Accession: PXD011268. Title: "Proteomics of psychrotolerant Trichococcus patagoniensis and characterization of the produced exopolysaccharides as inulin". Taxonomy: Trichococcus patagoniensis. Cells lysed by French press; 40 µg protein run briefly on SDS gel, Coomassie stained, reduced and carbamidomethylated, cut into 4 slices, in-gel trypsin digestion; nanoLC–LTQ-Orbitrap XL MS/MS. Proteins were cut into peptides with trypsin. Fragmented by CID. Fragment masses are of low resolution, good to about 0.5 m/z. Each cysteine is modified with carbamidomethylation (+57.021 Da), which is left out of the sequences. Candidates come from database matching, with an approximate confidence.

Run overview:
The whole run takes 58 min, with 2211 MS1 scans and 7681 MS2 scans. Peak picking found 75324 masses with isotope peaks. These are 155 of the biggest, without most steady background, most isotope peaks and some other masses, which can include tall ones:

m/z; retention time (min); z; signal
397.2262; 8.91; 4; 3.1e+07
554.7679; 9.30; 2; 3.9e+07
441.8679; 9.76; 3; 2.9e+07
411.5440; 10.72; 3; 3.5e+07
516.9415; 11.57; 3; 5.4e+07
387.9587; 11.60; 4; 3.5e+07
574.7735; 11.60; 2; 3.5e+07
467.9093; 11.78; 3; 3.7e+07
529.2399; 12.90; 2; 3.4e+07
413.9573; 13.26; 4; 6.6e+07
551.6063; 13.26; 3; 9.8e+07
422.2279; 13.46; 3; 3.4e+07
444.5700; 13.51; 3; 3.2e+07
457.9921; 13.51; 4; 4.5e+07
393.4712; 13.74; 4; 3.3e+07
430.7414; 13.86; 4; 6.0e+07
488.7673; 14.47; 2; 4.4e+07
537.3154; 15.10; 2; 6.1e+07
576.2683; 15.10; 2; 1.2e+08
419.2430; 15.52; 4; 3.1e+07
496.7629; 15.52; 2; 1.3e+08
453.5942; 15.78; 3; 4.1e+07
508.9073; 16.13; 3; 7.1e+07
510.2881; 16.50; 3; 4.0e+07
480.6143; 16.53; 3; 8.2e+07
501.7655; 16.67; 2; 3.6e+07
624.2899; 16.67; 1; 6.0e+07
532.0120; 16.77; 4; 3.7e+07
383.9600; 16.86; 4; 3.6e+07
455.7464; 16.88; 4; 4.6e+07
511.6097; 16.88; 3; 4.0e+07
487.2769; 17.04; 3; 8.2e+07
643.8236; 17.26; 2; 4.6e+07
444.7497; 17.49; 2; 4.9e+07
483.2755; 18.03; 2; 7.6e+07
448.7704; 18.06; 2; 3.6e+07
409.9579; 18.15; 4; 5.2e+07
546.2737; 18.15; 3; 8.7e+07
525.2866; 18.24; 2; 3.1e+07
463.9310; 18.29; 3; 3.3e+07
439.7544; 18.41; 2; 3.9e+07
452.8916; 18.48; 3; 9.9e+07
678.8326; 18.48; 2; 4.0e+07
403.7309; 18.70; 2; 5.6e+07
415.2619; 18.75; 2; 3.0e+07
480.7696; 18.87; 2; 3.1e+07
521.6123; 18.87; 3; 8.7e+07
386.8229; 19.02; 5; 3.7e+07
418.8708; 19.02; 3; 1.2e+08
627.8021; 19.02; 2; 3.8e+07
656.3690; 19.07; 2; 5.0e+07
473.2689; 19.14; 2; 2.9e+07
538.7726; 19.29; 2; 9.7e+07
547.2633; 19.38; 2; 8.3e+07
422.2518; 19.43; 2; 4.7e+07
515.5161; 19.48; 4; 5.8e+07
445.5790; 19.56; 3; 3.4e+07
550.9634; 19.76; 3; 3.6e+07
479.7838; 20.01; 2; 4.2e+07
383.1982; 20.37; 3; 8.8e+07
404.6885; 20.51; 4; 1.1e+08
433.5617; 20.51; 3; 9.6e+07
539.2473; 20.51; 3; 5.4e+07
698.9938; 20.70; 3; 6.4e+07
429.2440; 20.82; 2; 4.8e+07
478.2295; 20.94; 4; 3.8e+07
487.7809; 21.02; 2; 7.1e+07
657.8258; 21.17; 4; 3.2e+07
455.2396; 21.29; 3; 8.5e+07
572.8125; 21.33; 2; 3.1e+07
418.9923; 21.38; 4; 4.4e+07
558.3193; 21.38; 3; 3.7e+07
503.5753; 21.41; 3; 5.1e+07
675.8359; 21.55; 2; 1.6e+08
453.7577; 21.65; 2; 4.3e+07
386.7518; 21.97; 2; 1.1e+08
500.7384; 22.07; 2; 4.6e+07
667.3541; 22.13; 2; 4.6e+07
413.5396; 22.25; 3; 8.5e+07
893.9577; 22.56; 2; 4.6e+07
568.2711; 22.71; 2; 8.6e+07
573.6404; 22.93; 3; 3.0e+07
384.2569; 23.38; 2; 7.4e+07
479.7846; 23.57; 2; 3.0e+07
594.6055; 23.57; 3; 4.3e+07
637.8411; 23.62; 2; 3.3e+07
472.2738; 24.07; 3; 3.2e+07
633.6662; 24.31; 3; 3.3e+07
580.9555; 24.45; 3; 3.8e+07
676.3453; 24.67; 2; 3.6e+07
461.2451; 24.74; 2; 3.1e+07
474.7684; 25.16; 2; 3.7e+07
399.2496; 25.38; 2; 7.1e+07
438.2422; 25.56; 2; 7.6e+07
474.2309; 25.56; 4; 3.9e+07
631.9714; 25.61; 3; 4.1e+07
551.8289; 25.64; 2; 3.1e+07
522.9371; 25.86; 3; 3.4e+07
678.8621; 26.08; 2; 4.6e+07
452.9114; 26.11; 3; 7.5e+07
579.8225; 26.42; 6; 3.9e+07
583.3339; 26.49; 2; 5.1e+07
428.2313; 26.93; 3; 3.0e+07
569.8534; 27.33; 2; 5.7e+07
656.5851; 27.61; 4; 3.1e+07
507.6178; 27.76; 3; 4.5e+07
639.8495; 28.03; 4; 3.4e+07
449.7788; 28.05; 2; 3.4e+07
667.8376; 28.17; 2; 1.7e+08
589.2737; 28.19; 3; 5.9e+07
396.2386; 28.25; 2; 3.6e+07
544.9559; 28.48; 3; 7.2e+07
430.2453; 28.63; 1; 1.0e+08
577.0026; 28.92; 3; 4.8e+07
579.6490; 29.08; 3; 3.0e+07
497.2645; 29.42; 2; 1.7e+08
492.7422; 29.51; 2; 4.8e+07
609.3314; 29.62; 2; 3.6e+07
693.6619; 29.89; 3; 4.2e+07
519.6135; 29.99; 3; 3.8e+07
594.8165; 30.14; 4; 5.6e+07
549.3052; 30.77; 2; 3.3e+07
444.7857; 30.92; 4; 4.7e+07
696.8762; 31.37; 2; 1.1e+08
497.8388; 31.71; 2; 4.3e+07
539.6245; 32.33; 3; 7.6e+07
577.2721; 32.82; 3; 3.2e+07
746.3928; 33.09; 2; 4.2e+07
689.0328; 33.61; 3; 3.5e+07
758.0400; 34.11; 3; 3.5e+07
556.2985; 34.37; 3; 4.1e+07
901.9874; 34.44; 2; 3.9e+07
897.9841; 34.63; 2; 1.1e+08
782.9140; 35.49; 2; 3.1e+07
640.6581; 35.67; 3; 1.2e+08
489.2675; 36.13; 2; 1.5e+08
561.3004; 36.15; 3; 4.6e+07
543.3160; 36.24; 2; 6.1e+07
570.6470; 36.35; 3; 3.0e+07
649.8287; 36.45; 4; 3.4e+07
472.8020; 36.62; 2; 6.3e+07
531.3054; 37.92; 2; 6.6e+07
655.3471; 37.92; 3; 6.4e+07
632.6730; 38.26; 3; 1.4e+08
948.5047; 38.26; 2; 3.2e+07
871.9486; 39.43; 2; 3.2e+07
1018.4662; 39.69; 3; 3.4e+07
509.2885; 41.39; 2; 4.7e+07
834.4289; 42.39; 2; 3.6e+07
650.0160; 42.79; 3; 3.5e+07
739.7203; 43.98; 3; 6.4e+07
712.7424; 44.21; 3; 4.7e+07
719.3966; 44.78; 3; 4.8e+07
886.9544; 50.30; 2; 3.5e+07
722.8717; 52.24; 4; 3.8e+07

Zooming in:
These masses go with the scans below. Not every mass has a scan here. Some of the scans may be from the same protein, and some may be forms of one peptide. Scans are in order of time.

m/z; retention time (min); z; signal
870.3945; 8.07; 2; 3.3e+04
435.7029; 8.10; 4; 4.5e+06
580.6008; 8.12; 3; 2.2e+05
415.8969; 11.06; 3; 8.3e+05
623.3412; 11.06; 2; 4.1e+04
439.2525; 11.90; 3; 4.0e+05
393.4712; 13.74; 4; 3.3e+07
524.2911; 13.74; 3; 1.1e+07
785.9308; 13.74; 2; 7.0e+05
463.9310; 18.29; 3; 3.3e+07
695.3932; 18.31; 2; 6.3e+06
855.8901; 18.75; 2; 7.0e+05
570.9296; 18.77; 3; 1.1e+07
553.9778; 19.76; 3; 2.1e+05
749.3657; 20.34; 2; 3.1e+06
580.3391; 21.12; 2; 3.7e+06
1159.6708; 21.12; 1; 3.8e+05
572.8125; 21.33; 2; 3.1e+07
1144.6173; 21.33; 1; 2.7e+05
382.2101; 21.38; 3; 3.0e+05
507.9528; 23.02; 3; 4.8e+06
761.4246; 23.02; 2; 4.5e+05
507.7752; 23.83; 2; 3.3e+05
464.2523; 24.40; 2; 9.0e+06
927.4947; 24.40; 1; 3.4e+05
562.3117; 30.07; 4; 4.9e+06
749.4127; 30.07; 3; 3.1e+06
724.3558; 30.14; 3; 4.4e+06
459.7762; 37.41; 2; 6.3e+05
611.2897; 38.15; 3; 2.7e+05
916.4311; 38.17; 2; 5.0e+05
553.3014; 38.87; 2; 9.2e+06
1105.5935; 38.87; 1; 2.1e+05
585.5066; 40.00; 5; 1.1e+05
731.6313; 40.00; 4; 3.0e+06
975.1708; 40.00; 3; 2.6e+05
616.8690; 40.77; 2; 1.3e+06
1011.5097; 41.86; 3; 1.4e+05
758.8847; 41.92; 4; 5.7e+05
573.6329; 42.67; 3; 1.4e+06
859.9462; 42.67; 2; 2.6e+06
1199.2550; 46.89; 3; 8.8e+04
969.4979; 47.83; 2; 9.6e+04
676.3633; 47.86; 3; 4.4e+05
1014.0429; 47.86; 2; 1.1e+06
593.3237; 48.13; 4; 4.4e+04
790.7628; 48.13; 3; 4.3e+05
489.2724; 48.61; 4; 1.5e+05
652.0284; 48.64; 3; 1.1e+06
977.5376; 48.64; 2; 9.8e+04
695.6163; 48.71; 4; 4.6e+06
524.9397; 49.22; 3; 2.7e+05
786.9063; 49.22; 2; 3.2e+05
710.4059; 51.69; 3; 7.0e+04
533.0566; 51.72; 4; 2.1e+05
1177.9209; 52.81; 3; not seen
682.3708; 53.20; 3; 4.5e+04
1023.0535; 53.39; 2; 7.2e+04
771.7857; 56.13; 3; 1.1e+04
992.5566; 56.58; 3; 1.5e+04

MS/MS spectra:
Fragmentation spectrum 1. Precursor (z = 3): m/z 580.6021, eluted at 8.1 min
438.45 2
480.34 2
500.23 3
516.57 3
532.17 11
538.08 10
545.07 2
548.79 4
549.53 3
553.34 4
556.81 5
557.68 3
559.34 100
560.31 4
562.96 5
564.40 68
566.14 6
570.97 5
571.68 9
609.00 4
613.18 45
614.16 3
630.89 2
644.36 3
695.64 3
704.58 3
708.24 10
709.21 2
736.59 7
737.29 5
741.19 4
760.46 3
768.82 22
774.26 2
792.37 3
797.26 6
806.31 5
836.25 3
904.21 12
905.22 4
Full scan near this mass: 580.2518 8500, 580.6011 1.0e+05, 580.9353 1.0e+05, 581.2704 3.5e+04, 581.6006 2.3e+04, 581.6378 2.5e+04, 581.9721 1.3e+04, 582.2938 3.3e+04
Peak assignments: {"708.24": "y6", "836.25": "y7", "500.23": "y8 2+", "564.40": "y10 2+", "792.37": "y14 2+", "613.18": "b5", "741.19": "b7", "904.21": "b8", "566.14": "b10 2+", "768.82": "b13 2+", "797.26": "b14 2+", "532.17": "b14 3+", "614.16": "b5 isotope", "709.21": "y6 isotope", "905.22": "b8 isotope"}
Candidate sequences: {"RHM[+15.9949]GDAGYKVEM[+15.9949]EGK": "99%"}
Source protein: Chaperone protein DnaK (dnaK, A0A2T5ILN3)

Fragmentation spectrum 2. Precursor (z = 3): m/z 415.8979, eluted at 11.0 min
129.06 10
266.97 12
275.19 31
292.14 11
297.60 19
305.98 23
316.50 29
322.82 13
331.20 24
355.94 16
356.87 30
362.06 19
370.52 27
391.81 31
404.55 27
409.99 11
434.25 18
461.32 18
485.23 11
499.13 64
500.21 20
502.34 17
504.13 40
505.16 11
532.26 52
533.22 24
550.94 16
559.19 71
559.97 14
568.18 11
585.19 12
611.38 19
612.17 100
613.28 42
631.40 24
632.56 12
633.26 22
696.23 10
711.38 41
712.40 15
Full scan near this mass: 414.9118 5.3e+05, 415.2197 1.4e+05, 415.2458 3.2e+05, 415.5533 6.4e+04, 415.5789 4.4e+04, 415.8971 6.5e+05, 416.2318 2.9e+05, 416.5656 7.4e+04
Peak assignments: {"434.25": "y3", "331.20": "y5 2+", "502.34": "y8 2+", "559.19": "y9 2+", "585.19": "b5", "356.87": "b6 2+ or b3", "409.99": "precursor-H2O 3+"}
Candidate sequences: {"KNNVEQVMKR": "99%"}
Source protein: 23S rRNA m(5)U-1939 methyltransferase (C8U37_10689, A0A2T5IMB5)

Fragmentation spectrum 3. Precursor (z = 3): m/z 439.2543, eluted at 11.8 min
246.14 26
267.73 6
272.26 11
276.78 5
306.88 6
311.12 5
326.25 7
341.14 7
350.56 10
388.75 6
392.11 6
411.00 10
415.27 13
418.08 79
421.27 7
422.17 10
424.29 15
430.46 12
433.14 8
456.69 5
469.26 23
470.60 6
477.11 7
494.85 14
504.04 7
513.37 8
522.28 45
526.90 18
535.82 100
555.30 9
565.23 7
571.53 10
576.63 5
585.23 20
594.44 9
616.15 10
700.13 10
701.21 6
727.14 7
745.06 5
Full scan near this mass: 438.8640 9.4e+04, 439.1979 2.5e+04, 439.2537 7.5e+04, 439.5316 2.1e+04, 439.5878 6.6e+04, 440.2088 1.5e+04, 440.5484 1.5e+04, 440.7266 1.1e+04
Peak assignments: {"246.14": "y2", "350.56": "y6 2+", "424.29": "y7 2+", "341.14": "b3", "469.26": "b4", "616.15": "b5", "422.17": "b7 2+", "535.82": "b9 2+", "415.27": "y7-H2O 2+", "526.90": "b9-H2O 2+", "585.23": "b10 2+ or y5-H2O"}
Candidate sequences: {"RIAKM[+15.9949]PEVEVK": "99%"}
Source protein: 23S rRNA m(5)U-1939 methyltransferase (C8U37_10689, A0A2T5IMB5)

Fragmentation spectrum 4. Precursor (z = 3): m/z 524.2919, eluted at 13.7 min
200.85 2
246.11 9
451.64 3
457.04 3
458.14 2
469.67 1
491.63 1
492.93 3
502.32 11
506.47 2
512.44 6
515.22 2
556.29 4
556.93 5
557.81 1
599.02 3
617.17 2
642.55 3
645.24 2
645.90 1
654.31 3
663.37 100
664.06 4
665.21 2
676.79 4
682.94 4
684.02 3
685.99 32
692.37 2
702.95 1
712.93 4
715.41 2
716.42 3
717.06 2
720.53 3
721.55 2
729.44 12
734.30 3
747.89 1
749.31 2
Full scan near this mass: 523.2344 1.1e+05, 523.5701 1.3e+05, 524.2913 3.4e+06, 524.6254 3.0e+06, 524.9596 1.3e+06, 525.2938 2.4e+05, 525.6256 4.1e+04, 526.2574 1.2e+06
Peak assignments: {"246.11": "y2", "492.93": "y8 2+", "599.02": "y10 2+", "642.55": "y11 2+", "685.99": "y12 2+", "729.44": "y13 2+", "663.37": "b12 2+", "712.93": "b13 2+"}
Candidate sequences: {"LSSSPDRIPTRDVK": "99%"}
Source protein: 23S rRNA m(5)U-1939 methyltransferase (C8U37_10689, A0A2T5IMB5)

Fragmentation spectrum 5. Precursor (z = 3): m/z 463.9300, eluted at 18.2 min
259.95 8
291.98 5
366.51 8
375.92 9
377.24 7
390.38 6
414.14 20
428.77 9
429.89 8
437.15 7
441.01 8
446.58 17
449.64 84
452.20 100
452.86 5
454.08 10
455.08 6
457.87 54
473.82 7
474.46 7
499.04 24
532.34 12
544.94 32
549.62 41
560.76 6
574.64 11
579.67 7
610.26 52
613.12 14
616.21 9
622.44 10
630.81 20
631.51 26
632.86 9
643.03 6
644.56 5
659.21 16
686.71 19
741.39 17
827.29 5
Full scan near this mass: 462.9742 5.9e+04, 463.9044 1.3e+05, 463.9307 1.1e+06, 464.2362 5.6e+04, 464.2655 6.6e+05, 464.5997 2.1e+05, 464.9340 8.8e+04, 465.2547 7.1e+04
Peak assignments: {"390.38": "y3", "259.95": "y4 2+", "414.14": "y7 2+", "449.64": "y8 2+", "549.62": "y10 2+", "291.98": "b2", "441.01": "y8-H2O 2+", "741.39": "b7-H2O", "622.44": "b11 2+ or y11-H2O 2+", "631.51": "y5 or y11 2+", "457.87": "precursor-H2O 3+"}
Candidate sequences: {"QYTVAPVIKNEK": "99%"}
Source protein: 23S rRNA m(5)U-1939 methyltransferase (C8U37_10689, A0A2T5IMB5)

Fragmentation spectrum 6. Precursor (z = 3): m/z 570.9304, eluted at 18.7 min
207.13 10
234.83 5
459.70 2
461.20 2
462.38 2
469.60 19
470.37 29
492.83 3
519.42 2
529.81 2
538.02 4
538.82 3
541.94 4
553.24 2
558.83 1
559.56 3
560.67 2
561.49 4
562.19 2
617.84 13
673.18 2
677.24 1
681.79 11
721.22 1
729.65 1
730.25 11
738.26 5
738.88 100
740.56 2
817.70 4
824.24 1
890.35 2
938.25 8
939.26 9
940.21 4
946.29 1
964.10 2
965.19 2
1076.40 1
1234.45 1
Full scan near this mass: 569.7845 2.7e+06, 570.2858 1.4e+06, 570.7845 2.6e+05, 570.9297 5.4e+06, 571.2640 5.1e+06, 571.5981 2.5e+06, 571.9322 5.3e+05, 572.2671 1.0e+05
Peak assignments: {"617.84": "y11 2+", "681.79": "y12 2+", "738.88": "y13 2+", "541.94": "y14 3+", "207.13": "a2", "730.25": "y13-H2O 2+ or y13-NH3 2+"}
Candidate sequences: {"SFNQSAWGEENGKEK": "90%"}
Source protein: Nucleoside-binding protein (C8U37_10728, A0A2T5ILG2)

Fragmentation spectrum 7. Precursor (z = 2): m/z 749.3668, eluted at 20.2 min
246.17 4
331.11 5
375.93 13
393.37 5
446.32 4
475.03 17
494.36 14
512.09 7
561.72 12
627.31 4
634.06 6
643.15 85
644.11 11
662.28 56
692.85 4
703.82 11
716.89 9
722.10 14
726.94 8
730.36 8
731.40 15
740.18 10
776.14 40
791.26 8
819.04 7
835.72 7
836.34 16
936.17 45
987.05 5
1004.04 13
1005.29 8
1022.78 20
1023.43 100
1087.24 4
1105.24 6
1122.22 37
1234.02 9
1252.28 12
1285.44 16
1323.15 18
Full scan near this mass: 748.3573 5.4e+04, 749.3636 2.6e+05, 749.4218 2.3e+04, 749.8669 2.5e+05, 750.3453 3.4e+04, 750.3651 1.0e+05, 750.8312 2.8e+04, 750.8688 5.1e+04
Peak assignments: {"246.17": "y2", "662.28": "y6", "776.14": "y7", "936.17": "y8", "1023.43": "y9", "512.09": "y9 2+", "1122.22": "y10", "561.72": "y10 2+", "1285.44": "y11", "643.15": "y11 2+", "692.85": "y12 2+", "375.93": "b3", "475.03": "b4", "722.10": "b6", "836.34": "b7", "1004.04": "b9", "1252.28": "b11", "1323.15": "b12", "1005.29": "y9-H2O", "634.06": "y11-H2O 2+", "819.04": "b7-NH3", "987.05": "b9-NH3", "1087.24": "b10-H2O", "740.18": "precursor-H2O 2+"}
Candidate sequences: {"IVYVSCNPATM[+15.9949]AR": "99%"}
Source protein: 23S rRNA m(5)U-1939 methyltransferase (C8U37_10689, A0A2T5IMB5)

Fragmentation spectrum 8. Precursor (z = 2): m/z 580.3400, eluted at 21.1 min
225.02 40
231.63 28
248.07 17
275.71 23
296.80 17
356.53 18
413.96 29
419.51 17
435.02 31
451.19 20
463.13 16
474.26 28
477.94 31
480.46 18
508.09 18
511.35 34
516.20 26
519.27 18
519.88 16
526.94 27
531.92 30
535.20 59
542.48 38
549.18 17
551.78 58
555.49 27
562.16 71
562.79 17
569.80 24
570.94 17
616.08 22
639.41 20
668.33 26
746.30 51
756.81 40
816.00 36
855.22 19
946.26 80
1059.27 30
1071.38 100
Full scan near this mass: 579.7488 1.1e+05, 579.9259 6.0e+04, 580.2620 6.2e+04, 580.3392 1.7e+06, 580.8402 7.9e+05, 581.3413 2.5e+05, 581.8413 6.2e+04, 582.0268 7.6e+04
Peak assignments: {"248.07": "y2", "531.92": "y5", "746.30": "y7", "946.26": "y9", "413.96": "b4", "526.94": "b5", "616.08": "y6-NH3", "296.80": "b3-H2O"}
Candidate sequences: {"NVTVITNVATK": "95%"}
Source protein: Alkyl hydroperoxide reductase subunit F (C8U37_1082, A0A2T5IKS9)

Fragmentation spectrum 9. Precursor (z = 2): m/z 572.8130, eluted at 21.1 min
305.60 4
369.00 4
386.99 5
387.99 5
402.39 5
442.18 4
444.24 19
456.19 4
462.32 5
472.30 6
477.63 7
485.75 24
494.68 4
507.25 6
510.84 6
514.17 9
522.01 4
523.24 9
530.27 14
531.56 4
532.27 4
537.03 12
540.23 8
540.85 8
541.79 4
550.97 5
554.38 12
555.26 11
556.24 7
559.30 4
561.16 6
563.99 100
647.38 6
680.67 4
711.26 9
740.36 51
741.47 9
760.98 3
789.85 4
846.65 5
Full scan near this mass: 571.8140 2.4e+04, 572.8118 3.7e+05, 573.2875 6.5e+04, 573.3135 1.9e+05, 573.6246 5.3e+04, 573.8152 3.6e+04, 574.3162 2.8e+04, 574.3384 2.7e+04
Peak assignments: {"402.39": "y3", "530.27": "y4", "740.36": "y6", "444.24": "y7 2+", "523.24": "y9 2+", "485.75": "y8-H2O 2+", "563.99": "precursor-H2O 2+", "741.47": "y6 isotope"}
Candidate sequences: {"VGTM[+15.9949]PLQNLR": "99%"}
Source protein: 23S rRNA m(5)U-1939 methyltransferase (C8U37_10689, A0A2T5IMB5)

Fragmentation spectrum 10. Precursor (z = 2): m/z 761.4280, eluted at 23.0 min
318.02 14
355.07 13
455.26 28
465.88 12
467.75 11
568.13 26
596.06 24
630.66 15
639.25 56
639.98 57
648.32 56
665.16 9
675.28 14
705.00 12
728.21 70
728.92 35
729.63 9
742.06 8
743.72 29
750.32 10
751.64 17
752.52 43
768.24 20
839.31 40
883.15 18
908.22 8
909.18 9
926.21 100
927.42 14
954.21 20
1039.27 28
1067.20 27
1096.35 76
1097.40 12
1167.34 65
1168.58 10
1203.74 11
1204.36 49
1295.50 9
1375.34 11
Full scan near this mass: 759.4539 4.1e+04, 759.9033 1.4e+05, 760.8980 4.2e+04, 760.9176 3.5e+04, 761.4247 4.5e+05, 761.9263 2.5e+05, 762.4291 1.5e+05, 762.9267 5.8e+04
Peak assignments: {"318.02": "y3", "639.25": "y6", "768.24": "y7", "839.31": "y8", "926.21": "y9", "1039.27": "y10", "1096.35": "y11", "1167.34": "y12", "1295.50": "y13", "648.32": "y13 2+", "705.00": "y14 2+", "355.07": "b3", "596.06": "b6", "883.15": "b9", "954.21": "b10", "1067.20": "b11", "1204.36": "b12", "1375.34": "b14", "908.22": "y9-H2O", "909.18": "y9-NH3", "465.88": "b5-NH3", "665.16": "b7-H2O", "568.13": "y5 or a6", "752.52": "precursor-H2O 2+", "1097.40": "y11 isotope"}
Candidate sequences: {"LLQAGLSAEAIHGNK": "99%"}
Source protein: ATP-dependent RNA helicase CshA (C8U37_11537, A0A2T5IGJ4)

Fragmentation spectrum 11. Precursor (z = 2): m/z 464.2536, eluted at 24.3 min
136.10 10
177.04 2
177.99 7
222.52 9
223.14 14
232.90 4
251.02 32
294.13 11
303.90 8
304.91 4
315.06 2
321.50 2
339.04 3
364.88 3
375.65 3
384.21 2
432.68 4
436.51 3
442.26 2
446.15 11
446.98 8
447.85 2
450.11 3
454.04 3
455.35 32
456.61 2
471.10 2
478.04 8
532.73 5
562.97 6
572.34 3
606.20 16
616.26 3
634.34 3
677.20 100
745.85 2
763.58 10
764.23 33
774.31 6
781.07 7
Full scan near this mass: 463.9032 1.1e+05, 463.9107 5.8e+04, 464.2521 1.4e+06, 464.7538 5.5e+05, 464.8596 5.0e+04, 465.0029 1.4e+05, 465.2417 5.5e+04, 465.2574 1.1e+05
Peak assignments: {"294.13": "y2", "364.88": "y3", "478.04": "y4", "606.20": "y5", "677.20": "y6", "339.04": "y6 2+", "764.23": "y7", "251.02": "b2", "450.11": "b4", "562.97": "b5", "634.34": "b6", "781.07": "b7", "232.90": "b2-H2O", "303.90": "b3-H2O", "616.26": "b6-H2O", "223.14": "a2", "455.35": "precursor-H2O 2+"}
Candidate sequences: {"YSAQLAFK": "99%"}
Source protein: 23S rRNA m(5)U-1939 methyltransferase (C8U37_10689, A0A2T5IMB5)

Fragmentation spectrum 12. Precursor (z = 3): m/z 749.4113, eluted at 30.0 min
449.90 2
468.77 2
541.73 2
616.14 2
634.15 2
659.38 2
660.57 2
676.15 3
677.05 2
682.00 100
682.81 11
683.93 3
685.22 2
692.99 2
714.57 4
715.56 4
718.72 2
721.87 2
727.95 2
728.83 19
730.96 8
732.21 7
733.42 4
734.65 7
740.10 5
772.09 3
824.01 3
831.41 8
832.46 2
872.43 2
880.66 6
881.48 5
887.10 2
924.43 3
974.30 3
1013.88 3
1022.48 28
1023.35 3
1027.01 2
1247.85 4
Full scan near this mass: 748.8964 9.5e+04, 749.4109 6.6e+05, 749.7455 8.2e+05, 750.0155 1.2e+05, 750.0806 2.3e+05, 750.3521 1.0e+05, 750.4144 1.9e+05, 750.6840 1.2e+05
Peak assignments: {"714.57": "y13 2+", "831.41": "y15 2+", "974.30": "y18 2+", "1022.48": "y19 2+", "682.00": "y19 3+"}
Candidate sequences: {"TTPSVVSFKNGEIQVGEVAKR": "90%"}
Source protein: Chaperone protein DnaK (dnaK, A0A2T5ILN3)

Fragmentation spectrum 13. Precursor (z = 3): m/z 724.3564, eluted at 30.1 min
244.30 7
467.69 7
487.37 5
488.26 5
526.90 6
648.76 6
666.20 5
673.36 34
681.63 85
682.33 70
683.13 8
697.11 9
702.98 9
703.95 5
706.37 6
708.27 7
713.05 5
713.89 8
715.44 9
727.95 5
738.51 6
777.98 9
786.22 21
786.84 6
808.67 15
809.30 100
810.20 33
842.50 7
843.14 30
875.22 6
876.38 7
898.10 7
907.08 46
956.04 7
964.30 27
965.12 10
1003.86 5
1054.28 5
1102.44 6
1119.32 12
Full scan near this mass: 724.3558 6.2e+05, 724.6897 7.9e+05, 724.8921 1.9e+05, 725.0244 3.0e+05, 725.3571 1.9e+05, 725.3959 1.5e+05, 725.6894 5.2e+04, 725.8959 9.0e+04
Peak assignments: {"487.37": "y4", "681.63": "y11 2+", "738.51": "y12 2+", "809.30": "b7", "648.76": "b11 2+", "843.14": "b14 2+", "907.08": "b15 2+", "964.30": "b16 2+", "898.10": "b15-H2O 2+", "786.22": "b13 2+ or y13-H2O 2+", "810.20": "b7 isotope"}
Candidate sequences: {"TNTHELIPM[+15.9949]ENFQIQDPK": "99%"}
Source protein: 23S rRNA m(5)U-1939 methyltransferase (C8U37_10689, A0A2T5IMB5)

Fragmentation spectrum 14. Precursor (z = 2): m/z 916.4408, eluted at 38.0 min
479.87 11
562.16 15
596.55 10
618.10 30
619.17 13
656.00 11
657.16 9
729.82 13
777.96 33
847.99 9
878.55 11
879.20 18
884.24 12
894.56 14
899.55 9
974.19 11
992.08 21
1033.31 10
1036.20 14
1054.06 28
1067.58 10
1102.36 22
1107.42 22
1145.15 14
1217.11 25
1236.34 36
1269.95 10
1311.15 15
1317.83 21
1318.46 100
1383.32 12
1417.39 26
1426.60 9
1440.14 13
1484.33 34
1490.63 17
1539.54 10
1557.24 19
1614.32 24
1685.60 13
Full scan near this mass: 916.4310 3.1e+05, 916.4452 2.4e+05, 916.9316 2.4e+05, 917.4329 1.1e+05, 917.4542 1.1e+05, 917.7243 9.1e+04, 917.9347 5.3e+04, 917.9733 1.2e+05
Peak assignments: {"562.16": "y6", "777.96": "y8", "879.20": "y9", "992.08": "y10", "1107.42": "y11", "1236.34": "y12", "1383.32": "y13", "1484.33": "y14", "1054.06": "b9", "1614.32": "b15", "1685.60": "b16", "974.19": "y10-H2O", "1036.20": "b9-H2O"}
Candidate sequences: {"M[+15.9949]TVTFEDLTSEGMGVAK": "90%"}
Source protein: 23S rRNA m(5)U-1939 methyltransferase (C8U37_10689, A0A2T5IMB5)

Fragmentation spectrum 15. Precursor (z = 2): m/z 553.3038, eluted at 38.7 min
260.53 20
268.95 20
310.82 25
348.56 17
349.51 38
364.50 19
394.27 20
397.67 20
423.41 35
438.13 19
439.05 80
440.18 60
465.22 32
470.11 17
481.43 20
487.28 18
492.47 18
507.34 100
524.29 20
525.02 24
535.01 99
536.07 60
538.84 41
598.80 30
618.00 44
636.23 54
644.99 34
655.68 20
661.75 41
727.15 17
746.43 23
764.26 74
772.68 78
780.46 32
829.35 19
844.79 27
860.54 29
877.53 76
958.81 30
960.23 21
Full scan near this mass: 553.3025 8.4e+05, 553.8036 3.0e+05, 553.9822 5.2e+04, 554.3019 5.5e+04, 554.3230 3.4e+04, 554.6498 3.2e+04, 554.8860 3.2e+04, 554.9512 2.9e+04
Peak assignments: {"507.34": "y4", "636.23": "y5", "764.26": "y6", "877.53": "y7", "746.43": "b6", "860.54": "b7 or y7-NH3"}
Candidate sequences: {"DILQEFNVK": "99%"}
Source protein: 23S rRNA m(5)U-1939 methyltransferase (C8U37_10689, A0A2T5IMB5)

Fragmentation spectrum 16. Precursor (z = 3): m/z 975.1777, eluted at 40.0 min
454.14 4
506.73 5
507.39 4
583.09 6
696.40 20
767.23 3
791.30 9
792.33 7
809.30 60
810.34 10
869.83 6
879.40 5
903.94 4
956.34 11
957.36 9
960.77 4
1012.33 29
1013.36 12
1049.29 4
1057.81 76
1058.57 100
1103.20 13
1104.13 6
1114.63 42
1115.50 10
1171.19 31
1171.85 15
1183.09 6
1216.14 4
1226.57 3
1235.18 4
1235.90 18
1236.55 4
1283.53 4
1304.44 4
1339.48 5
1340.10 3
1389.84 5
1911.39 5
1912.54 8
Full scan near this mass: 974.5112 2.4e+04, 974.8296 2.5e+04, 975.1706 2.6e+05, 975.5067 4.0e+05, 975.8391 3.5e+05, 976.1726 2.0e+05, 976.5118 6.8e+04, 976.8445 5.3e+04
Against scan 13, this peptide measures about 752.46 Da heavier. Shared peaks include scan 13's b7. Shifted by that mass, divided by the ion's charge: that scan's b15 2+ to 1283.53 (b22 2+ here), y11 2+ to 1057.81 (y18 2+ here), y12 2+ to 1114.63 (y19 2+ here).
Peak assignments: {"1012.33": "y9", "506.73": "y9 2+", "879.40": "y15 2+", "1057.81": "y18 2+", "1114.63": "y19 2+", "1171.19": "y20 2+", "1235.90": "y21 2+", "1304.44": "y22 2+", "869.83": "y22 3+", "454.14": "b4", "583.09": "b5", "696.40": "b6", "809.30": "b7", "956.34": "b16 2+", "1183.09": "b20 2+", "1283.53": "b22 2+", "1339.48": "b23 2+", "1226.57": "y21-H2O 2+", "791.30": "b7-H2O", "810.34": "b7 isotope", "1013.36": "y9 isotope"}
Candidate sequences: {"TNTHELIPMENFQIQDPKIDEAIVK": "90%"}
Source protein: 23S rRNA m(5)U-1939 methyltransferase (C8U37_10689, A0A2T5IMB5)

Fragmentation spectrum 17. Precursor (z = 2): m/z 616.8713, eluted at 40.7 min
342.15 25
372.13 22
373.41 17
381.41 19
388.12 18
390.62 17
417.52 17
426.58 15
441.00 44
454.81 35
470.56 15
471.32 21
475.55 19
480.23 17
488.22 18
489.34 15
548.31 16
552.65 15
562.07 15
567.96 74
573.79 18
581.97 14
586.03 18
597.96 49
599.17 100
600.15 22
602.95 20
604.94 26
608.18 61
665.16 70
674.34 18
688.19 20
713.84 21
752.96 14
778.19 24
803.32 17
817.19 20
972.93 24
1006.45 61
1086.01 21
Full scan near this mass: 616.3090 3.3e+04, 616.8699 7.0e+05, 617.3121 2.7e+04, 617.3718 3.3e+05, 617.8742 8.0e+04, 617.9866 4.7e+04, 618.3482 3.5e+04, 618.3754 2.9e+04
Peak assignments: {"480.23": "y4", "608.18": "y5", "665.16": "y6", "778.19": "y7", "1006.45": "y9", "342.15": "b3", "567.96": "b5"}
Candidate sequences: {"LLDLIGQGYIK": "99%"}
Source protein: ATP-dependent RNA helicase CshA (C8U37_11537, A0A2T5IGJ4)

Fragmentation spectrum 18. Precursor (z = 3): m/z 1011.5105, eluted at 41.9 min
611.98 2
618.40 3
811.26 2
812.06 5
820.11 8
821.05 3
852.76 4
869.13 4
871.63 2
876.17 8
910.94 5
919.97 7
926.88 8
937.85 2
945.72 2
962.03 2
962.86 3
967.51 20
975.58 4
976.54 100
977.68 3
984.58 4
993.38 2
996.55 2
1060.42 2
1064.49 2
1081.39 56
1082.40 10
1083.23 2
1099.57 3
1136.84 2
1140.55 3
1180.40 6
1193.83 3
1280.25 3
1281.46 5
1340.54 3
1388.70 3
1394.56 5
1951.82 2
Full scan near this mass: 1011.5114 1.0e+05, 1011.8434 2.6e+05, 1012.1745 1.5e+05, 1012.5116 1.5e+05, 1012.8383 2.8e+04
Peak assignments: {"1081.39": "y9", "1180.40": "y10", "1281.46": "y11", "1394.56": "y12", "871.63": "y23 3+", "812.06": "b7", "869.13": "b8", "1340.54": "b12", "820.11": "b15 2+", "876.17": "b16 2+", "926.88": "b17 2+", "1951.82": "b18", "976.54": "b18 2+", "1060.42": "b20 2+", "1064.49": "y9-NH3", "967.51": "b18-H2O 2+"}
Candidate sequences: {"GYAEDYLGEKVDKAVITVPAYFNDAQR": "90%"}
Source protein: Chaperone protein DnaK (dnaK, A0A2T5ILN3)

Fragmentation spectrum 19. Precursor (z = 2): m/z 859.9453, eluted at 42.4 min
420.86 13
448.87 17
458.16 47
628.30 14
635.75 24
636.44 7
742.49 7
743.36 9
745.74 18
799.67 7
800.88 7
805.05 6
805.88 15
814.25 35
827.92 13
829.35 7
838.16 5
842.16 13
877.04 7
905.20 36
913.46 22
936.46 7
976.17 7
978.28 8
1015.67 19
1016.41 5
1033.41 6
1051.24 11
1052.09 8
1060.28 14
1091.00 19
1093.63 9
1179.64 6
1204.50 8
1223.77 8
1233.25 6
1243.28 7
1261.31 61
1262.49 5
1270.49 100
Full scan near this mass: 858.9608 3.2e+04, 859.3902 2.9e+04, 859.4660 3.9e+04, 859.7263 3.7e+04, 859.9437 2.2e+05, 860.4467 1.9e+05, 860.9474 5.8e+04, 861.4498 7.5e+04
Peak assignments: {"458.16": "y4", "628.30": "y6", "743.36": "y7", "814.25": "y8", "913.46": "y9", "1060.28": "y10", "1270.49": "y12", "635.75": "y12 2+", "745.74": "y14 2+", "448.87": "b4", "905.20": "b8", "976.17": "b9", "1261.31": "b12", "420.86": "a4", "1262.49": "b12 isotope"}
Candidate sequences: {"VEGYPLFVADGLPGER": "99%"}
Source protein: 23S rRNA m(5)U-1939 methyltransferase (C8U37_10689, A0A2T5IMB5)

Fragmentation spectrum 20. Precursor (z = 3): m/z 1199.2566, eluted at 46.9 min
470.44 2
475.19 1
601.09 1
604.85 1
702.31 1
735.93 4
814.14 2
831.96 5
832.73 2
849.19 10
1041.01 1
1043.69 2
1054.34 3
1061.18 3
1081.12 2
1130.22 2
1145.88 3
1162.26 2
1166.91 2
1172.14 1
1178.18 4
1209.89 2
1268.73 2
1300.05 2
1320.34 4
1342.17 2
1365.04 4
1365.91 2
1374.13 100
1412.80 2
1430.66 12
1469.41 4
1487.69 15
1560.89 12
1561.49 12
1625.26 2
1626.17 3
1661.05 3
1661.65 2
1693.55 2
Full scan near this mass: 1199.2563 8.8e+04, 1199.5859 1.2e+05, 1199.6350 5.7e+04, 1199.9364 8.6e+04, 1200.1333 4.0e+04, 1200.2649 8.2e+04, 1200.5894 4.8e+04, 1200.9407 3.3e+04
Peak assignments: {"1054.34": "y11", "1061.18": "y21 2+", "1145.88": "y23 2+", "1374.13": "y27 2+", "1430.66": "y28 2+", "1487.69": "y29 2+", "1561.49": "y30 2+", "1626.17": "y31 2+", "1661.05": "y32 2+", "735.93": "b6", "849.19": "b7", "1300.05": "b24 2+", "1469.41": "b27 2+", "1365.04": "y27-H2O 2+"}
Candidate sequences: {"NCAEFNIPLMDIGTANQGIVHM[+15.9949]VGPELGATQPGK": "75%", "NCAEFNIPLM[+15.9949]DIGTANQGIVHMVGPELGATQPGK": "10%"}
Same sequence; the site is what is uncertain.
Source protein: 3-isopropylmalate dehydratase large subunit (leuC, A0A2T5IAZ2)

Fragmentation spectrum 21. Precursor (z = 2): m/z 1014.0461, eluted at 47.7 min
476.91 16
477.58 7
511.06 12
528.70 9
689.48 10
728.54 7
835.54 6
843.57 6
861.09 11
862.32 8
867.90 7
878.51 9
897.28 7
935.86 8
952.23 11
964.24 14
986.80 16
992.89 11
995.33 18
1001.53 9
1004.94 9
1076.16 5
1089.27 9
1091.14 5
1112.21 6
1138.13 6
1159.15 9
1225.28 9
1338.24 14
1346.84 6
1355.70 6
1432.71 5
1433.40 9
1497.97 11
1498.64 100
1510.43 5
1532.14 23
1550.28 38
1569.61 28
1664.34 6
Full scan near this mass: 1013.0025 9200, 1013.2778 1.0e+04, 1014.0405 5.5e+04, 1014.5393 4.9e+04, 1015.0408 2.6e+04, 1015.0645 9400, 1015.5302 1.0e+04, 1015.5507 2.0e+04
Peak assignments: {"476.91": "y5", "1159.15": "y11", "1498.64": "y14", "1569.61": "y15", "835.54": "y16 2+", "1112.21": "b11", "1225.28": "b12", "1338.24": "b13", "897.28": "y9-H2O", "511.06": "b6-H2O", "1433.40": "b14-H2O", "1004.94": "precursor-H2O 2+"}
Candidate sequences: {"DAGLTAPEIDEIILVGGSTR": "90%"}
Source protein: Chaperone protein DnaK (dnaK, A0A2T5ILN3)

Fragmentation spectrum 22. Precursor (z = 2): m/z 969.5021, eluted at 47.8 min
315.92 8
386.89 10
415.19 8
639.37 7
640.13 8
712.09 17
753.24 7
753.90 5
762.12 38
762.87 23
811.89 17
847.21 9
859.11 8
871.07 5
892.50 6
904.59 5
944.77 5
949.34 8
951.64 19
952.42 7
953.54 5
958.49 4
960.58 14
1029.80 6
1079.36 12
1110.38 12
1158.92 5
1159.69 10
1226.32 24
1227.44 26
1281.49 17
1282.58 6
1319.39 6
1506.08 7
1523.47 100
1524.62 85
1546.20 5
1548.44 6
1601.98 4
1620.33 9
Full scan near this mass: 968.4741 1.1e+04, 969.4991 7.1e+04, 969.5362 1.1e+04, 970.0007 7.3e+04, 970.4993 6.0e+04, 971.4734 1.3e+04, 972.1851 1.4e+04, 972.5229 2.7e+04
Peak assignments: {"1079.36": "y10", "1226.32": "y11", "1523.47": "y14", "762.12": "y14 2+", "811.89": "y15 2+", "847.21": "y16 2+", "315.92": "b3", "415.19": "b4", "712.09": "b7", "859.11": "b8", "1548.44": "b14", "949.34": "y9-NH3", "753.24": "y14-H2O 2+", "386.89": "a4", "960.58": "precursor-H2O 2+", "1524.62": "y14 isotope"}
Candidate sequences: {"IMAVPTVFLNGEEFASGR": "90%"}
Source protein: Alkyl hydroperoxide reductase subunit F (C8U37_1082, A0A2T5IKS9)

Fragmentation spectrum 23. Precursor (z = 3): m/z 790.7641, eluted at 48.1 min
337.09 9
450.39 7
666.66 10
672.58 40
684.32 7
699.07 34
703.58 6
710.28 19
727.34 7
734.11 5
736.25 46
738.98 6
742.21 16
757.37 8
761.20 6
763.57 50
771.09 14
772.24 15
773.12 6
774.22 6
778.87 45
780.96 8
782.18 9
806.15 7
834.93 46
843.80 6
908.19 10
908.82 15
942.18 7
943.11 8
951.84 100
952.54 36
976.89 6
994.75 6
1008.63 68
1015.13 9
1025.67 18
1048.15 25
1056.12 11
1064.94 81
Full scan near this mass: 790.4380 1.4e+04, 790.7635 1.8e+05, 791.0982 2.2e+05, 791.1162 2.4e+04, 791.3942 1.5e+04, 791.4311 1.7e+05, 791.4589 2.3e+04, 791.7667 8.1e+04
Peak assignments: {"780.96": "y6", "1056.12": "y9", "771.09": "y15 2+", "806.15": "y16 2+", "834.93": "y17 2+", "908.82": "y18 2+", "951.84": "y19 2+", "1008.63": "y20 2+", "672.58": "y20 3+", "1064.94": "y21 2+", "710.28": "y21 3+", "843.80": "b18-H2O 2+", "1025.67": "b21-NH3 2+ or b21-H2O 2+"}
Candidate sequences: {"QIIISM[+15.9949]GAGATAALGAFDHLIRQ": "99%"}
Source protein: Alkyl hydroperoxide reductase subunit F (C8U37_1082, A0A2T5IKS9)

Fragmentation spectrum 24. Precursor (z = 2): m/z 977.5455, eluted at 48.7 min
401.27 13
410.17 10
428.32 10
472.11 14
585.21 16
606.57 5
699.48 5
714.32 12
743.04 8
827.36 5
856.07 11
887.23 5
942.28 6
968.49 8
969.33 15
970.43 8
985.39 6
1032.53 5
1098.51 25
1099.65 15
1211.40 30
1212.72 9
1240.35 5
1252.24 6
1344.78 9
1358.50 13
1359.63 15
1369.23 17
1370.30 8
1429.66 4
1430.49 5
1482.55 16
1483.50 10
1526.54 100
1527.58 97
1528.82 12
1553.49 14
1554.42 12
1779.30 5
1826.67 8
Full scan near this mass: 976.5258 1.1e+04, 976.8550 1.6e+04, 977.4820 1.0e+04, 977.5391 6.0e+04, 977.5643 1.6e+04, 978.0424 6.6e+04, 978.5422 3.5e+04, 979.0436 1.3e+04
Peak assignments: {"401.27": "y3", "472.11": "y4", "585.21": "y5", "714.32": "y6", "827.36": "y7", "969.33": "y9", "1098.51": "y10", "1211.40": "y11", "606.57": "y11 2+", "1358.50": "y12", "1429.66": "y13", "1526.54": "y14", "428.32": "b4", "743.04": "b7", "856.07": "b8", "985.39": "b9", "1240.35": "b12", "1482.55": "b14", "1553.49": "b15", "410.17": "b4-H2O", "968.49": "precursor-H2O 2+", "970.43": "y9 isotope", "1099.65": "y10 isotope", "1430.49": "y13 isotope", "1483.50": "b14 isotope", "1527.58": "y14 isotope", "1554.42": "b15 isotope"}
Candidate sequences: {"KGLEPAFIEAALEIAPER": "99%"}
Source protein: 23S rRNA m(5)U-1939 methyltransferase (C8U37_10689, A0A2T5IMB5)

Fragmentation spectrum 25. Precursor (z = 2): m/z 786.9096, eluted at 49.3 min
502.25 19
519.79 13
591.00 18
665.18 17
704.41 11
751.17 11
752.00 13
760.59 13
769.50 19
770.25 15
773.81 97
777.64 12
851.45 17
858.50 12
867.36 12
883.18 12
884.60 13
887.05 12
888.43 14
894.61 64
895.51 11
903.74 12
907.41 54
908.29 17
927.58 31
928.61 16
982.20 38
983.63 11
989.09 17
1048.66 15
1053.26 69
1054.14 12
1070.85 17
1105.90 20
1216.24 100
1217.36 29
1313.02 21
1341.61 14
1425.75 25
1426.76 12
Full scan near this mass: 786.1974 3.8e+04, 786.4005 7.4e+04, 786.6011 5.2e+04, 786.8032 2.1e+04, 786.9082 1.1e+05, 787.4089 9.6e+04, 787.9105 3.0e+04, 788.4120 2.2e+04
Peak assignments: {"502.25": "y4", "665.18": "y5", "867.36": "y7", "982.20": "y8", "1053.26": "y9", "1216.24": "y10", "751.17": "y13 2+", "519.79": "b5", "591.00": "b6", "777.64": "precursor-H2O 2+", "1054.14": "y9 isotope", "1217.36": "y10 isotope"}
Candidate sequences: {"ATAIYADAMYELLK": "99%"}
Source protein: Succinyl-diaminopimelate desuccinylase (C8U37_109141, A0A2T5IKL9)

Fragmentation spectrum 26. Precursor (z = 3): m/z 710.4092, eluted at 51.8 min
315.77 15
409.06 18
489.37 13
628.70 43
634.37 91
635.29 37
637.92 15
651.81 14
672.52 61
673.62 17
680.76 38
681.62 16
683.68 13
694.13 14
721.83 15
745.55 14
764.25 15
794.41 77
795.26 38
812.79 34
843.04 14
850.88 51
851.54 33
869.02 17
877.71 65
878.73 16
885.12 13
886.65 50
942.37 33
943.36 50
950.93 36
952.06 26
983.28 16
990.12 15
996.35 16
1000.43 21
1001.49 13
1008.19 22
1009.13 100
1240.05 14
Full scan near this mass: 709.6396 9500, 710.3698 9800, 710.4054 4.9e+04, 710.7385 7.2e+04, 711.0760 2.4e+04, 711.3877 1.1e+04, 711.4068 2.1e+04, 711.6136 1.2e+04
Peak assignments: {"764.25": "y6", "680.76": "y11 2+", "794.41": "y13 2+", "850.88": "y14 2+", "886.65": "y15 2+", "950.93": "y16 2+", "634.37": "y16 3+", "683.68": "b12 2+", "942.37": "b16 2+", "489.37": "y4-H2O", "983.28": "b17-H2O 2+", "628.70": "b16 3+ or y16-H2O 3+", "877.71": "y7 or y15-H2O 2+"}
Candidate sequences: {"IDEAIVKVRDILQEFNVK": "98%"}
Source protein: 23S rRNA m(5)U-1939 methyltransferase (C8U37_10689, A0A2T5IMB5)

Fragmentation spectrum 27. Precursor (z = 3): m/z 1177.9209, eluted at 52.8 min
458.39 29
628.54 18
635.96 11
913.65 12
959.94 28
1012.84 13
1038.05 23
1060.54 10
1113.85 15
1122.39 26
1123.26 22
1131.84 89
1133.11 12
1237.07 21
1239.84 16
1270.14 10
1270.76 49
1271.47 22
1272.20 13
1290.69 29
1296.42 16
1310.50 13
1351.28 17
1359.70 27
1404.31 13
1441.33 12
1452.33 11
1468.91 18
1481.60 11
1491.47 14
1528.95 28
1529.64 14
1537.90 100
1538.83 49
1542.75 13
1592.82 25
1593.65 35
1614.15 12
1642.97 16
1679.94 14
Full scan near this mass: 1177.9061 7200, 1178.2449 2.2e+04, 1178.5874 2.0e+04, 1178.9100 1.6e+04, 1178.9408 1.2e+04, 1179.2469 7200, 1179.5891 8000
Against scan 19, the neutral mass is about 1812.86 Da heavier. Recurring here: that scan's y4, y6, y9 and y10.
Peak assignments: {"458.39": "y4", "628.54": "y6", "913.65": "y9", "1060.54": "y10", "959.94": "y18 2+", "1038.05": "y20 2+", "1239.84": "y24 2+", "1404.31": "y27 2+", "1468.91": "y28 2+", "1542.75": "y29 2+", "1592.82": "y30 2+", "1237.07": "b23 2+", "1310.50": "b24 2+", "1359.70": "b25 2+", "1481.60": "b28 2+", "1537.90": "b29 2+", "1012.84": "b19-H2O 2+", "1528.95": "b29-H2O 2+", "635.96": "y12 2+ or b11 2+", "1131.84": "y22 2+ or b21 2+", "1270.76": "y12 or b11"}
Candidate sequences: {"M[+15.9949]TVTFEDLTSEGMGVAKVEGYPLFVADGLPGER": "90%"}
Source protein: 23S rRNA m(5)U-1939 methyltransferase (C8U37_10689, A0A2T5IMB5)

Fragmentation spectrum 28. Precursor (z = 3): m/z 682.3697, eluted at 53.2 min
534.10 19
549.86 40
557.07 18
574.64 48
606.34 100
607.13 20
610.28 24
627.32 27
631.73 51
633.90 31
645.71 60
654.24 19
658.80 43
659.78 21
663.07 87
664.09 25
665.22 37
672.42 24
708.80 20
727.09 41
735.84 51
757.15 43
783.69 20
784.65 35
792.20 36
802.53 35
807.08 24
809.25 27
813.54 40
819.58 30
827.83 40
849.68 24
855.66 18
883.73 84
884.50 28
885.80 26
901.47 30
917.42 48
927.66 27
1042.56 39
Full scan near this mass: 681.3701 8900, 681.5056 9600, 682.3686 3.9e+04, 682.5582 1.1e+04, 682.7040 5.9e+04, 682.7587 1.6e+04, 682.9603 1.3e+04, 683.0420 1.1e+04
Peak assignments: {"574.64": "y11 2+", "735.84": "y14 2+", "827.83": "y16 2+", "901.47": "y17 2+", "672.42": "b7", "627.32": "b12 2+", "807.08": "b15 2+", "792.20": "y8 or y15 2+"}
Candidate sequences: {"TAAFALPILQNLTEEGTAGK": "90%"}
Source protein: ATP-dependent RNA helicase CshA (C8U37_11537, A0A2T5IGJ4)

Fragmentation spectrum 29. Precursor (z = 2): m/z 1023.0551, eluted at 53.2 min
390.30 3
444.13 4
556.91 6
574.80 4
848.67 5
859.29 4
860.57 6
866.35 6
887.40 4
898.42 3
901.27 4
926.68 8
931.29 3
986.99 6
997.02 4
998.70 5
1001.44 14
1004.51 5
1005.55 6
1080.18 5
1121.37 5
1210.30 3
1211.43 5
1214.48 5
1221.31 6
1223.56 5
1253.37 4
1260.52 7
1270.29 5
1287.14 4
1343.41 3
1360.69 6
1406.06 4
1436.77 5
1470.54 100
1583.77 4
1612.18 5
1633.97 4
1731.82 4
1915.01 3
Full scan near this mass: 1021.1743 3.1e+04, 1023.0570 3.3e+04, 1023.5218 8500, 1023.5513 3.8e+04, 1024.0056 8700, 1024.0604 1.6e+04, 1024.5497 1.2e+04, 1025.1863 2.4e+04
Peak assignments: {"1260.52": "y12", "1470.54": "y14", "1583.77": "y15", "898.42": "b9", "887.40": "y9-H2O", "1001.44": "y10-H2O", "444.13": "b5-H2O"}
Candidate sequences: {"TAAFALPILQNLTEEGTAGK": "90%"}
Source protein: ATP-dependent RNA helicase CshA (C8U37_11537, A0A2T5IGJ4)

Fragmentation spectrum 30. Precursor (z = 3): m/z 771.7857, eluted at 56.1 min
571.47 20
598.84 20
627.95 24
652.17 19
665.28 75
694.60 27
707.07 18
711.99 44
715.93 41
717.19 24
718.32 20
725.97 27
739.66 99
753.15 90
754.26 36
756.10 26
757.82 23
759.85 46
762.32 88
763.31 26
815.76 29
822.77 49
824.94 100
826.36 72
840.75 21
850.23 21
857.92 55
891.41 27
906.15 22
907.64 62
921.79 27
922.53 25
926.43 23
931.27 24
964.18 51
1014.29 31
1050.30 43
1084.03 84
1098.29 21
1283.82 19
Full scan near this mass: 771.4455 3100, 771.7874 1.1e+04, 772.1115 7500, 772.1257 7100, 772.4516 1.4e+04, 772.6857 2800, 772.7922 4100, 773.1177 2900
Peak assignments: {"665.28": "y6", "891.41": "y8", "822.77": "y15 2+", "857.92": "y16 2+", "907.64": "y17 2+", "964.18": "y18 2+", "753.15": "y21 3+", "711.99": "b14 2+", "824.94": "b16 2+", "1084.03": "b21 2+"}
Candidate sequences: {"GTDILVATPGRLLDLIGQGYIK": "90%"}
Source protein: ATP-dependent RNA helicase CshA (C8U37_11537, A0A2T5IGJ4)

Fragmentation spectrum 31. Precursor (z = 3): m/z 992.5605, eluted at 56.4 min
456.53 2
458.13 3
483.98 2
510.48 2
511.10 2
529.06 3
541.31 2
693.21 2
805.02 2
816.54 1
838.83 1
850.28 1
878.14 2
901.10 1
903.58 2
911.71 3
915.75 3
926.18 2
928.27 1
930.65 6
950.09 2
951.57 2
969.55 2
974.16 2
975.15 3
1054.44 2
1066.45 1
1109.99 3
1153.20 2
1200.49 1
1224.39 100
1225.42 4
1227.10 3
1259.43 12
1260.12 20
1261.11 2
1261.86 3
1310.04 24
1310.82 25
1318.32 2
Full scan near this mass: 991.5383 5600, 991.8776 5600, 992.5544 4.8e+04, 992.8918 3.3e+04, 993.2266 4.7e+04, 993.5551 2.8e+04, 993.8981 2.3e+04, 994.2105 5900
Peak assignments: {"1054.44": "y20 2+", "1260.12": "y24 2+", "1310.04": "y25 2+", "911.71": "y26 3+", "930.65": "y27 3+", "458.13": "b5", "529.06": "b6", "1109.99": "b22 2+", "1224.39": "y11 or y23 2+"}
Candidate sequences: {"DAGLTAPEIDEIILVGGSTRIPAVIEAVR": "90%"}
Source protein: Chaperone protein DnaK (dnaK, A0A2T5ILN3)

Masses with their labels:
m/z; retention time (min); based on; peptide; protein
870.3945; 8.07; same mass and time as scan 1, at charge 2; RHM[+15.9949]GDAGYKVEM[+15.9949]EGK; dnaK
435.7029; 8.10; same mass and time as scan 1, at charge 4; RHM[+15.9949]GDAGYKVEM[+15.9949]EGK; dnaK
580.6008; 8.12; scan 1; RHM[+15.9949]GDAGYKVEM[+15.9949]EGK; dnaK
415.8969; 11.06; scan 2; KNNVEQVMKR; 23S rRNA m(5)U-1939 methyltransferase (A0A2T5IMB5)
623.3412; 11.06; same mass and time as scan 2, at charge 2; KNNVEQVMKR; 23S rRNA m(5)U-1939 methyltransferase (A0A2T5IMB5)
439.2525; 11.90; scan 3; RIAKM[+15.9949]PEVEVK; 23S rRNA m(5)U-1939 methyltransferase (A0A2T5IMB5)
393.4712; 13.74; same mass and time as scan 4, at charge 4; LSSSPDRIPTRDVK; 23S rRNA m(5)U-1939 methyltransferase (A0A2T5IMB5)
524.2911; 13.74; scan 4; LSSSPDRIPTRDVK; 23S rRNA m(5)U-1939 methyltransferase (A0A2T5IMB5)
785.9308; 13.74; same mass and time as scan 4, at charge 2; LSSSPDRIPTRDVK; 23S rRNA m(5)U-1939 methyltransferase (A0A2T5IMB5)
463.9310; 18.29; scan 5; QYTVAPVIKNEK; 23S rRNA m(5)U-1939 methyltransferase (A0A2T5IMB5)
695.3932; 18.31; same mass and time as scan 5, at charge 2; QYTVAPVIKNEK; 23S rRNA m(5)U-1939 methyltransferase (A0A2T5IMB5)
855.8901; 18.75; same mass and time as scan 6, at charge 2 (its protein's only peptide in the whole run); SFNQSAWGEENGKEK; Nucleoside-binding protein (A0A2T5ILG2) (rests on one peptide)
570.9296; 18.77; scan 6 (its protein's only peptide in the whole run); SFNQSAWGEENGKEK; Nucleoside-binding protein (A0A2T5ILG2) (rests on one peptide)
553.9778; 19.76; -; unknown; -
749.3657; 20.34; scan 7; IVYVSCNPATM[+15.9949]AR; 23S rRNA m(5)U-1939 methyltransferase (A0A2T5IMB5)
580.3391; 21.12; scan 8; NVTVITNVATK; Alkyl hydroperoxide reductase subunit F (A0A2T5IKS9)
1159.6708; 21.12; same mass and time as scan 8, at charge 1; NVTVITNVATK; Alkyl hydroperoxide reductase subunit F (A0A2T5IKS9)
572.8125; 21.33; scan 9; VGTM[+15.9949]PLQNLR; 23S rRNA m(5)U-1939 methyltransferase (A0A2T5IMB5)
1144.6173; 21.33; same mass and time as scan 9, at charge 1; VGTM[+15.9949]PLQNLR; 23S rRNA m(5)U-1939 methyltransferase (A0A2T5IMB5)
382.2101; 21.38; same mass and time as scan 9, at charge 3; VGTM[+15.9949]PLQNLR; 23S rRNA m(5)U-1939 methyltransferase (A0A2T5IMB5)
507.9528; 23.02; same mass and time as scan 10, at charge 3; LLQAGLSAEAIHGNK; ATP-dependent RNA helicase CshA (A0A2T5IGJ4)
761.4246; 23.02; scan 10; LLQAGLSAEAIHGNK; ATP-dependent RNA helicase CshA (A0A2T5IGJ4)
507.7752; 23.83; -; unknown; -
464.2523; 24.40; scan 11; YSAQLAFK; 23S rRNA m(5)U-1939 methyltransferase (A0A2T5IMB5)
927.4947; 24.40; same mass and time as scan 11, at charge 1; YSAQLAFK; 23S rRNA m(5)U-1939 methyltransferase (A0A2T5IMB5)
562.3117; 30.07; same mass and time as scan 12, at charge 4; TTPSVVSFKNGEIQVGEVAKR; dnaK
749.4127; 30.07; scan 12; TTPSVVSFKNGEIQVGEVAKR; dnaK
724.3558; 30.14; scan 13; TNTHELIPM[+15.9949]ENFQIQDPK; 23S rRNA m(5)U-1939 methyltransferase (A0A2T5IMB5)
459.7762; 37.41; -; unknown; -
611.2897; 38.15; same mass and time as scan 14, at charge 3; M[+15.9949]TVTFEDLTSEGMGVAK; 23S rRNA m(5)U-1939 methyltransferase (A0A2T5IMB5)
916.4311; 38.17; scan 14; M[+15.9949]TVTFEDLTSEGMGVAK; 23S rRNA m(5)U-1939 methyltransferase (A0A2T5IMB5)
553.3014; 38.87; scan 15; DILQEFNVK; 23S rRNA m(5)U-1939 methyltransferase (A0A2T5IMB5)
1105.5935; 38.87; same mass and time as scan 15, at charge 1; DILQEFNVK; 23S rRNA m(5)U-1939 methyltransferase (A0A2T5IMB5)
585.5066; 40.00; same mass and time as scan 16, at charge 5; TNTHELIPMENFQIQDPKIDEAIVK; 23S rRNA m(5)U-1939 methyltransferase (A0A2T5IMB5)
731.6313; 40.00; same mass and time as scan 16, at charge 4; TNTHELIPMENFQIQDPKIDEAIVK; 23S rRNA m(5)U-1939 methyltransferase (A0A2T5IMB5)
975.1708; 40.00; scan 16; TNTHELIPMENFQIQDPKIDEAIVK; 23S rRNA m(5)U-1939 methyltransferase (A0A2T5IMB5)
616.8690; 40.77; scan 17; LLDLIGQGYIK; ATP-dependent RNA helicase CshA (A0A2T5IGJ4)
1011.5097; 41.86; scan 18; GYAEDYLGEKVDKAVITVPAYFNDAQR; dnaK
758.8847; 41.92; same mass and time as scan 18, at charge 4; GYAEDYLGEKVDKAVITVPAYFNDAQR; dnaK
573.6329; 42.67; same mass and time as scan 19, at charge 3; VEGYPLFVADGLPGER; 23S rRNA m(5)U-1939 methyltransferase (A0A2T5IMB5)
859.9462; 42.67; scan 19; VEGYPLFVADGLPGER; 23S rRNA m(5)U-1939 methyltransferase (A0A2T5IMB5)
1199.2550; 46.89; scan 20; NCAEFNIPLMDIGTANQGIVHM[+15.9949]VGPELGATQPGK (site uncertain); leuC
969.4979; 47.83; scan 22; IMAVPTVFLNGEEFASGR; Alkyl hydroperoxide reductase subunit F (A0A2T5IKS9)
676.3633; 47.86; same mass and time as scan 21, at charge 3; DAGLTAPEIDEIILVGGSTR; dnaK
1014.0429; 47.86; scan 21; DAGLTAPEIDEIILVGGSTR; dnaK
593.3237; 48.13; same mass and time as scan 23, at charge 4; QIIISM[+15.9949]GAGATAALGAFDHLIRQ; Alkyl hydroperoxide reductase subunit F (A0A2T5IKS9)
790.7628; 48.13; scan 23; QIIISM[+15.9949]GAGATAALGAFDHLIRQ; Alkyl hydroperoxide reductase subunit F (A0A2T5IKS9)
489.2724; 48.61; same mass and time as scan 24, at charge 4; KGLEPAFIEAALEIAPER; 23S rRNA m(5)U-1939 methyltransferase (A0A2T5IMB5)
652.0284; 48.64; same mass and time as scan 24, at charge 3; KGLEPAFIEAALEIAPER; 23S rRNA m(5)U-1939 methyltransferase (A0A2T5IMB5)
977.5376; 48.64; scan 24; KGLEPAFIEAALEIAPER; 23S rRNA m(5)U-1939 methyltransferase (A0A2T5IMB5)
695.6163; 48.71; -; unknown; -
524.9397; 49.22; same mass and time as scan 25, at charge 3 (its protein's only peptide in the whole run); ATAIYADAMYELLK; Succinyl-diaminopimelate desuccinylase (A0A2T5IKL9) (rests on one peptide)
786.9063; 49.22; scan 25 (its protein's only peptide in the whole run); ATAIYADAMYELLK; Succinyl-diaminopimelate desuccinylase (A0A2T5IKL9) (rests on one peptide)
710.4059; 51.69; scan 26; IDEAIVKVRDILQEFNVK; 23S rRNA m(5)U-1939 methyltransferase (A0A2T5IMB5)
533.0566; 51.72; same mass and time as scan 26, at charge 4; IDEAIVKVRDILQEFNVK; 23S rRNA m(5)U-1939 methyltransferase (A0A2T5IMB5)
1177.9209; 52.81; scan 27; M[+15.9949]TVTFEDLTSEGMGVAKVEGYPLFVADGLPGER; 23S rRNA m(5)U-1939 methyltransferase (A0A2T5IMB5)
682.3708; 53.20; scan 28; TAAFALPILQNLTEEGTAGK; ATP-dependent RNA helicase CshA (A0A2T5IGJ4)
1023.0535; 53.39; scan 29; TAAFALPILQNLTEEGTAGK; ATP-dependent RNA helicase CshA (A0A2T5IGJ4)
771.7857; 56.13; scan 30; GTDILVATPGRLLDLIGQGYIK; ATP-dependent RNA helicase CshA (A0A2T5IGJ4)
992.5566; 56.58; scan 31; DAGLTAPEIDEIILVGGSTRIPAVIEAVR; dnaK

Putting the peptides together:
- Scans 1, 12, 18, 21 and 31: 5 peptides of Chaperone protein DnaK (dnaK, A0A2T5ILN3). These scans cover residues 35-55, 69-83, 100-126 and 297-325 of its 606 residues.
- Scans 2, 3, 4, 5, 7, 9, 11, 13, 14, 15, 16, 19, 24, 26 and 27: 15 peptides of 23S rRNA m(5)U-1939 methyltransferase (C8U37_10689, A0A2T5IMB5). These scans cover residues 4-48, 69-82, 86-123, 156-191 and 393-423 of its 460 residues.
- Scans 8, 22 and 23: 3 peptides of Alkyl hydroperoxide reductase subunit F (C8U37_1082, A0A2T5IKS9). These scans cover residues 167-184, 397-407 and 488-510 of its 510 residues.
- Scans 10, 17, 28, 29 and 30: 4 peptides of ATP-dependent RNA helicase CshA (C8U37_11537, A0A2T5IGJ4). These scans cover residues 52-71, 123-144 and 263-277 of its 427 residues.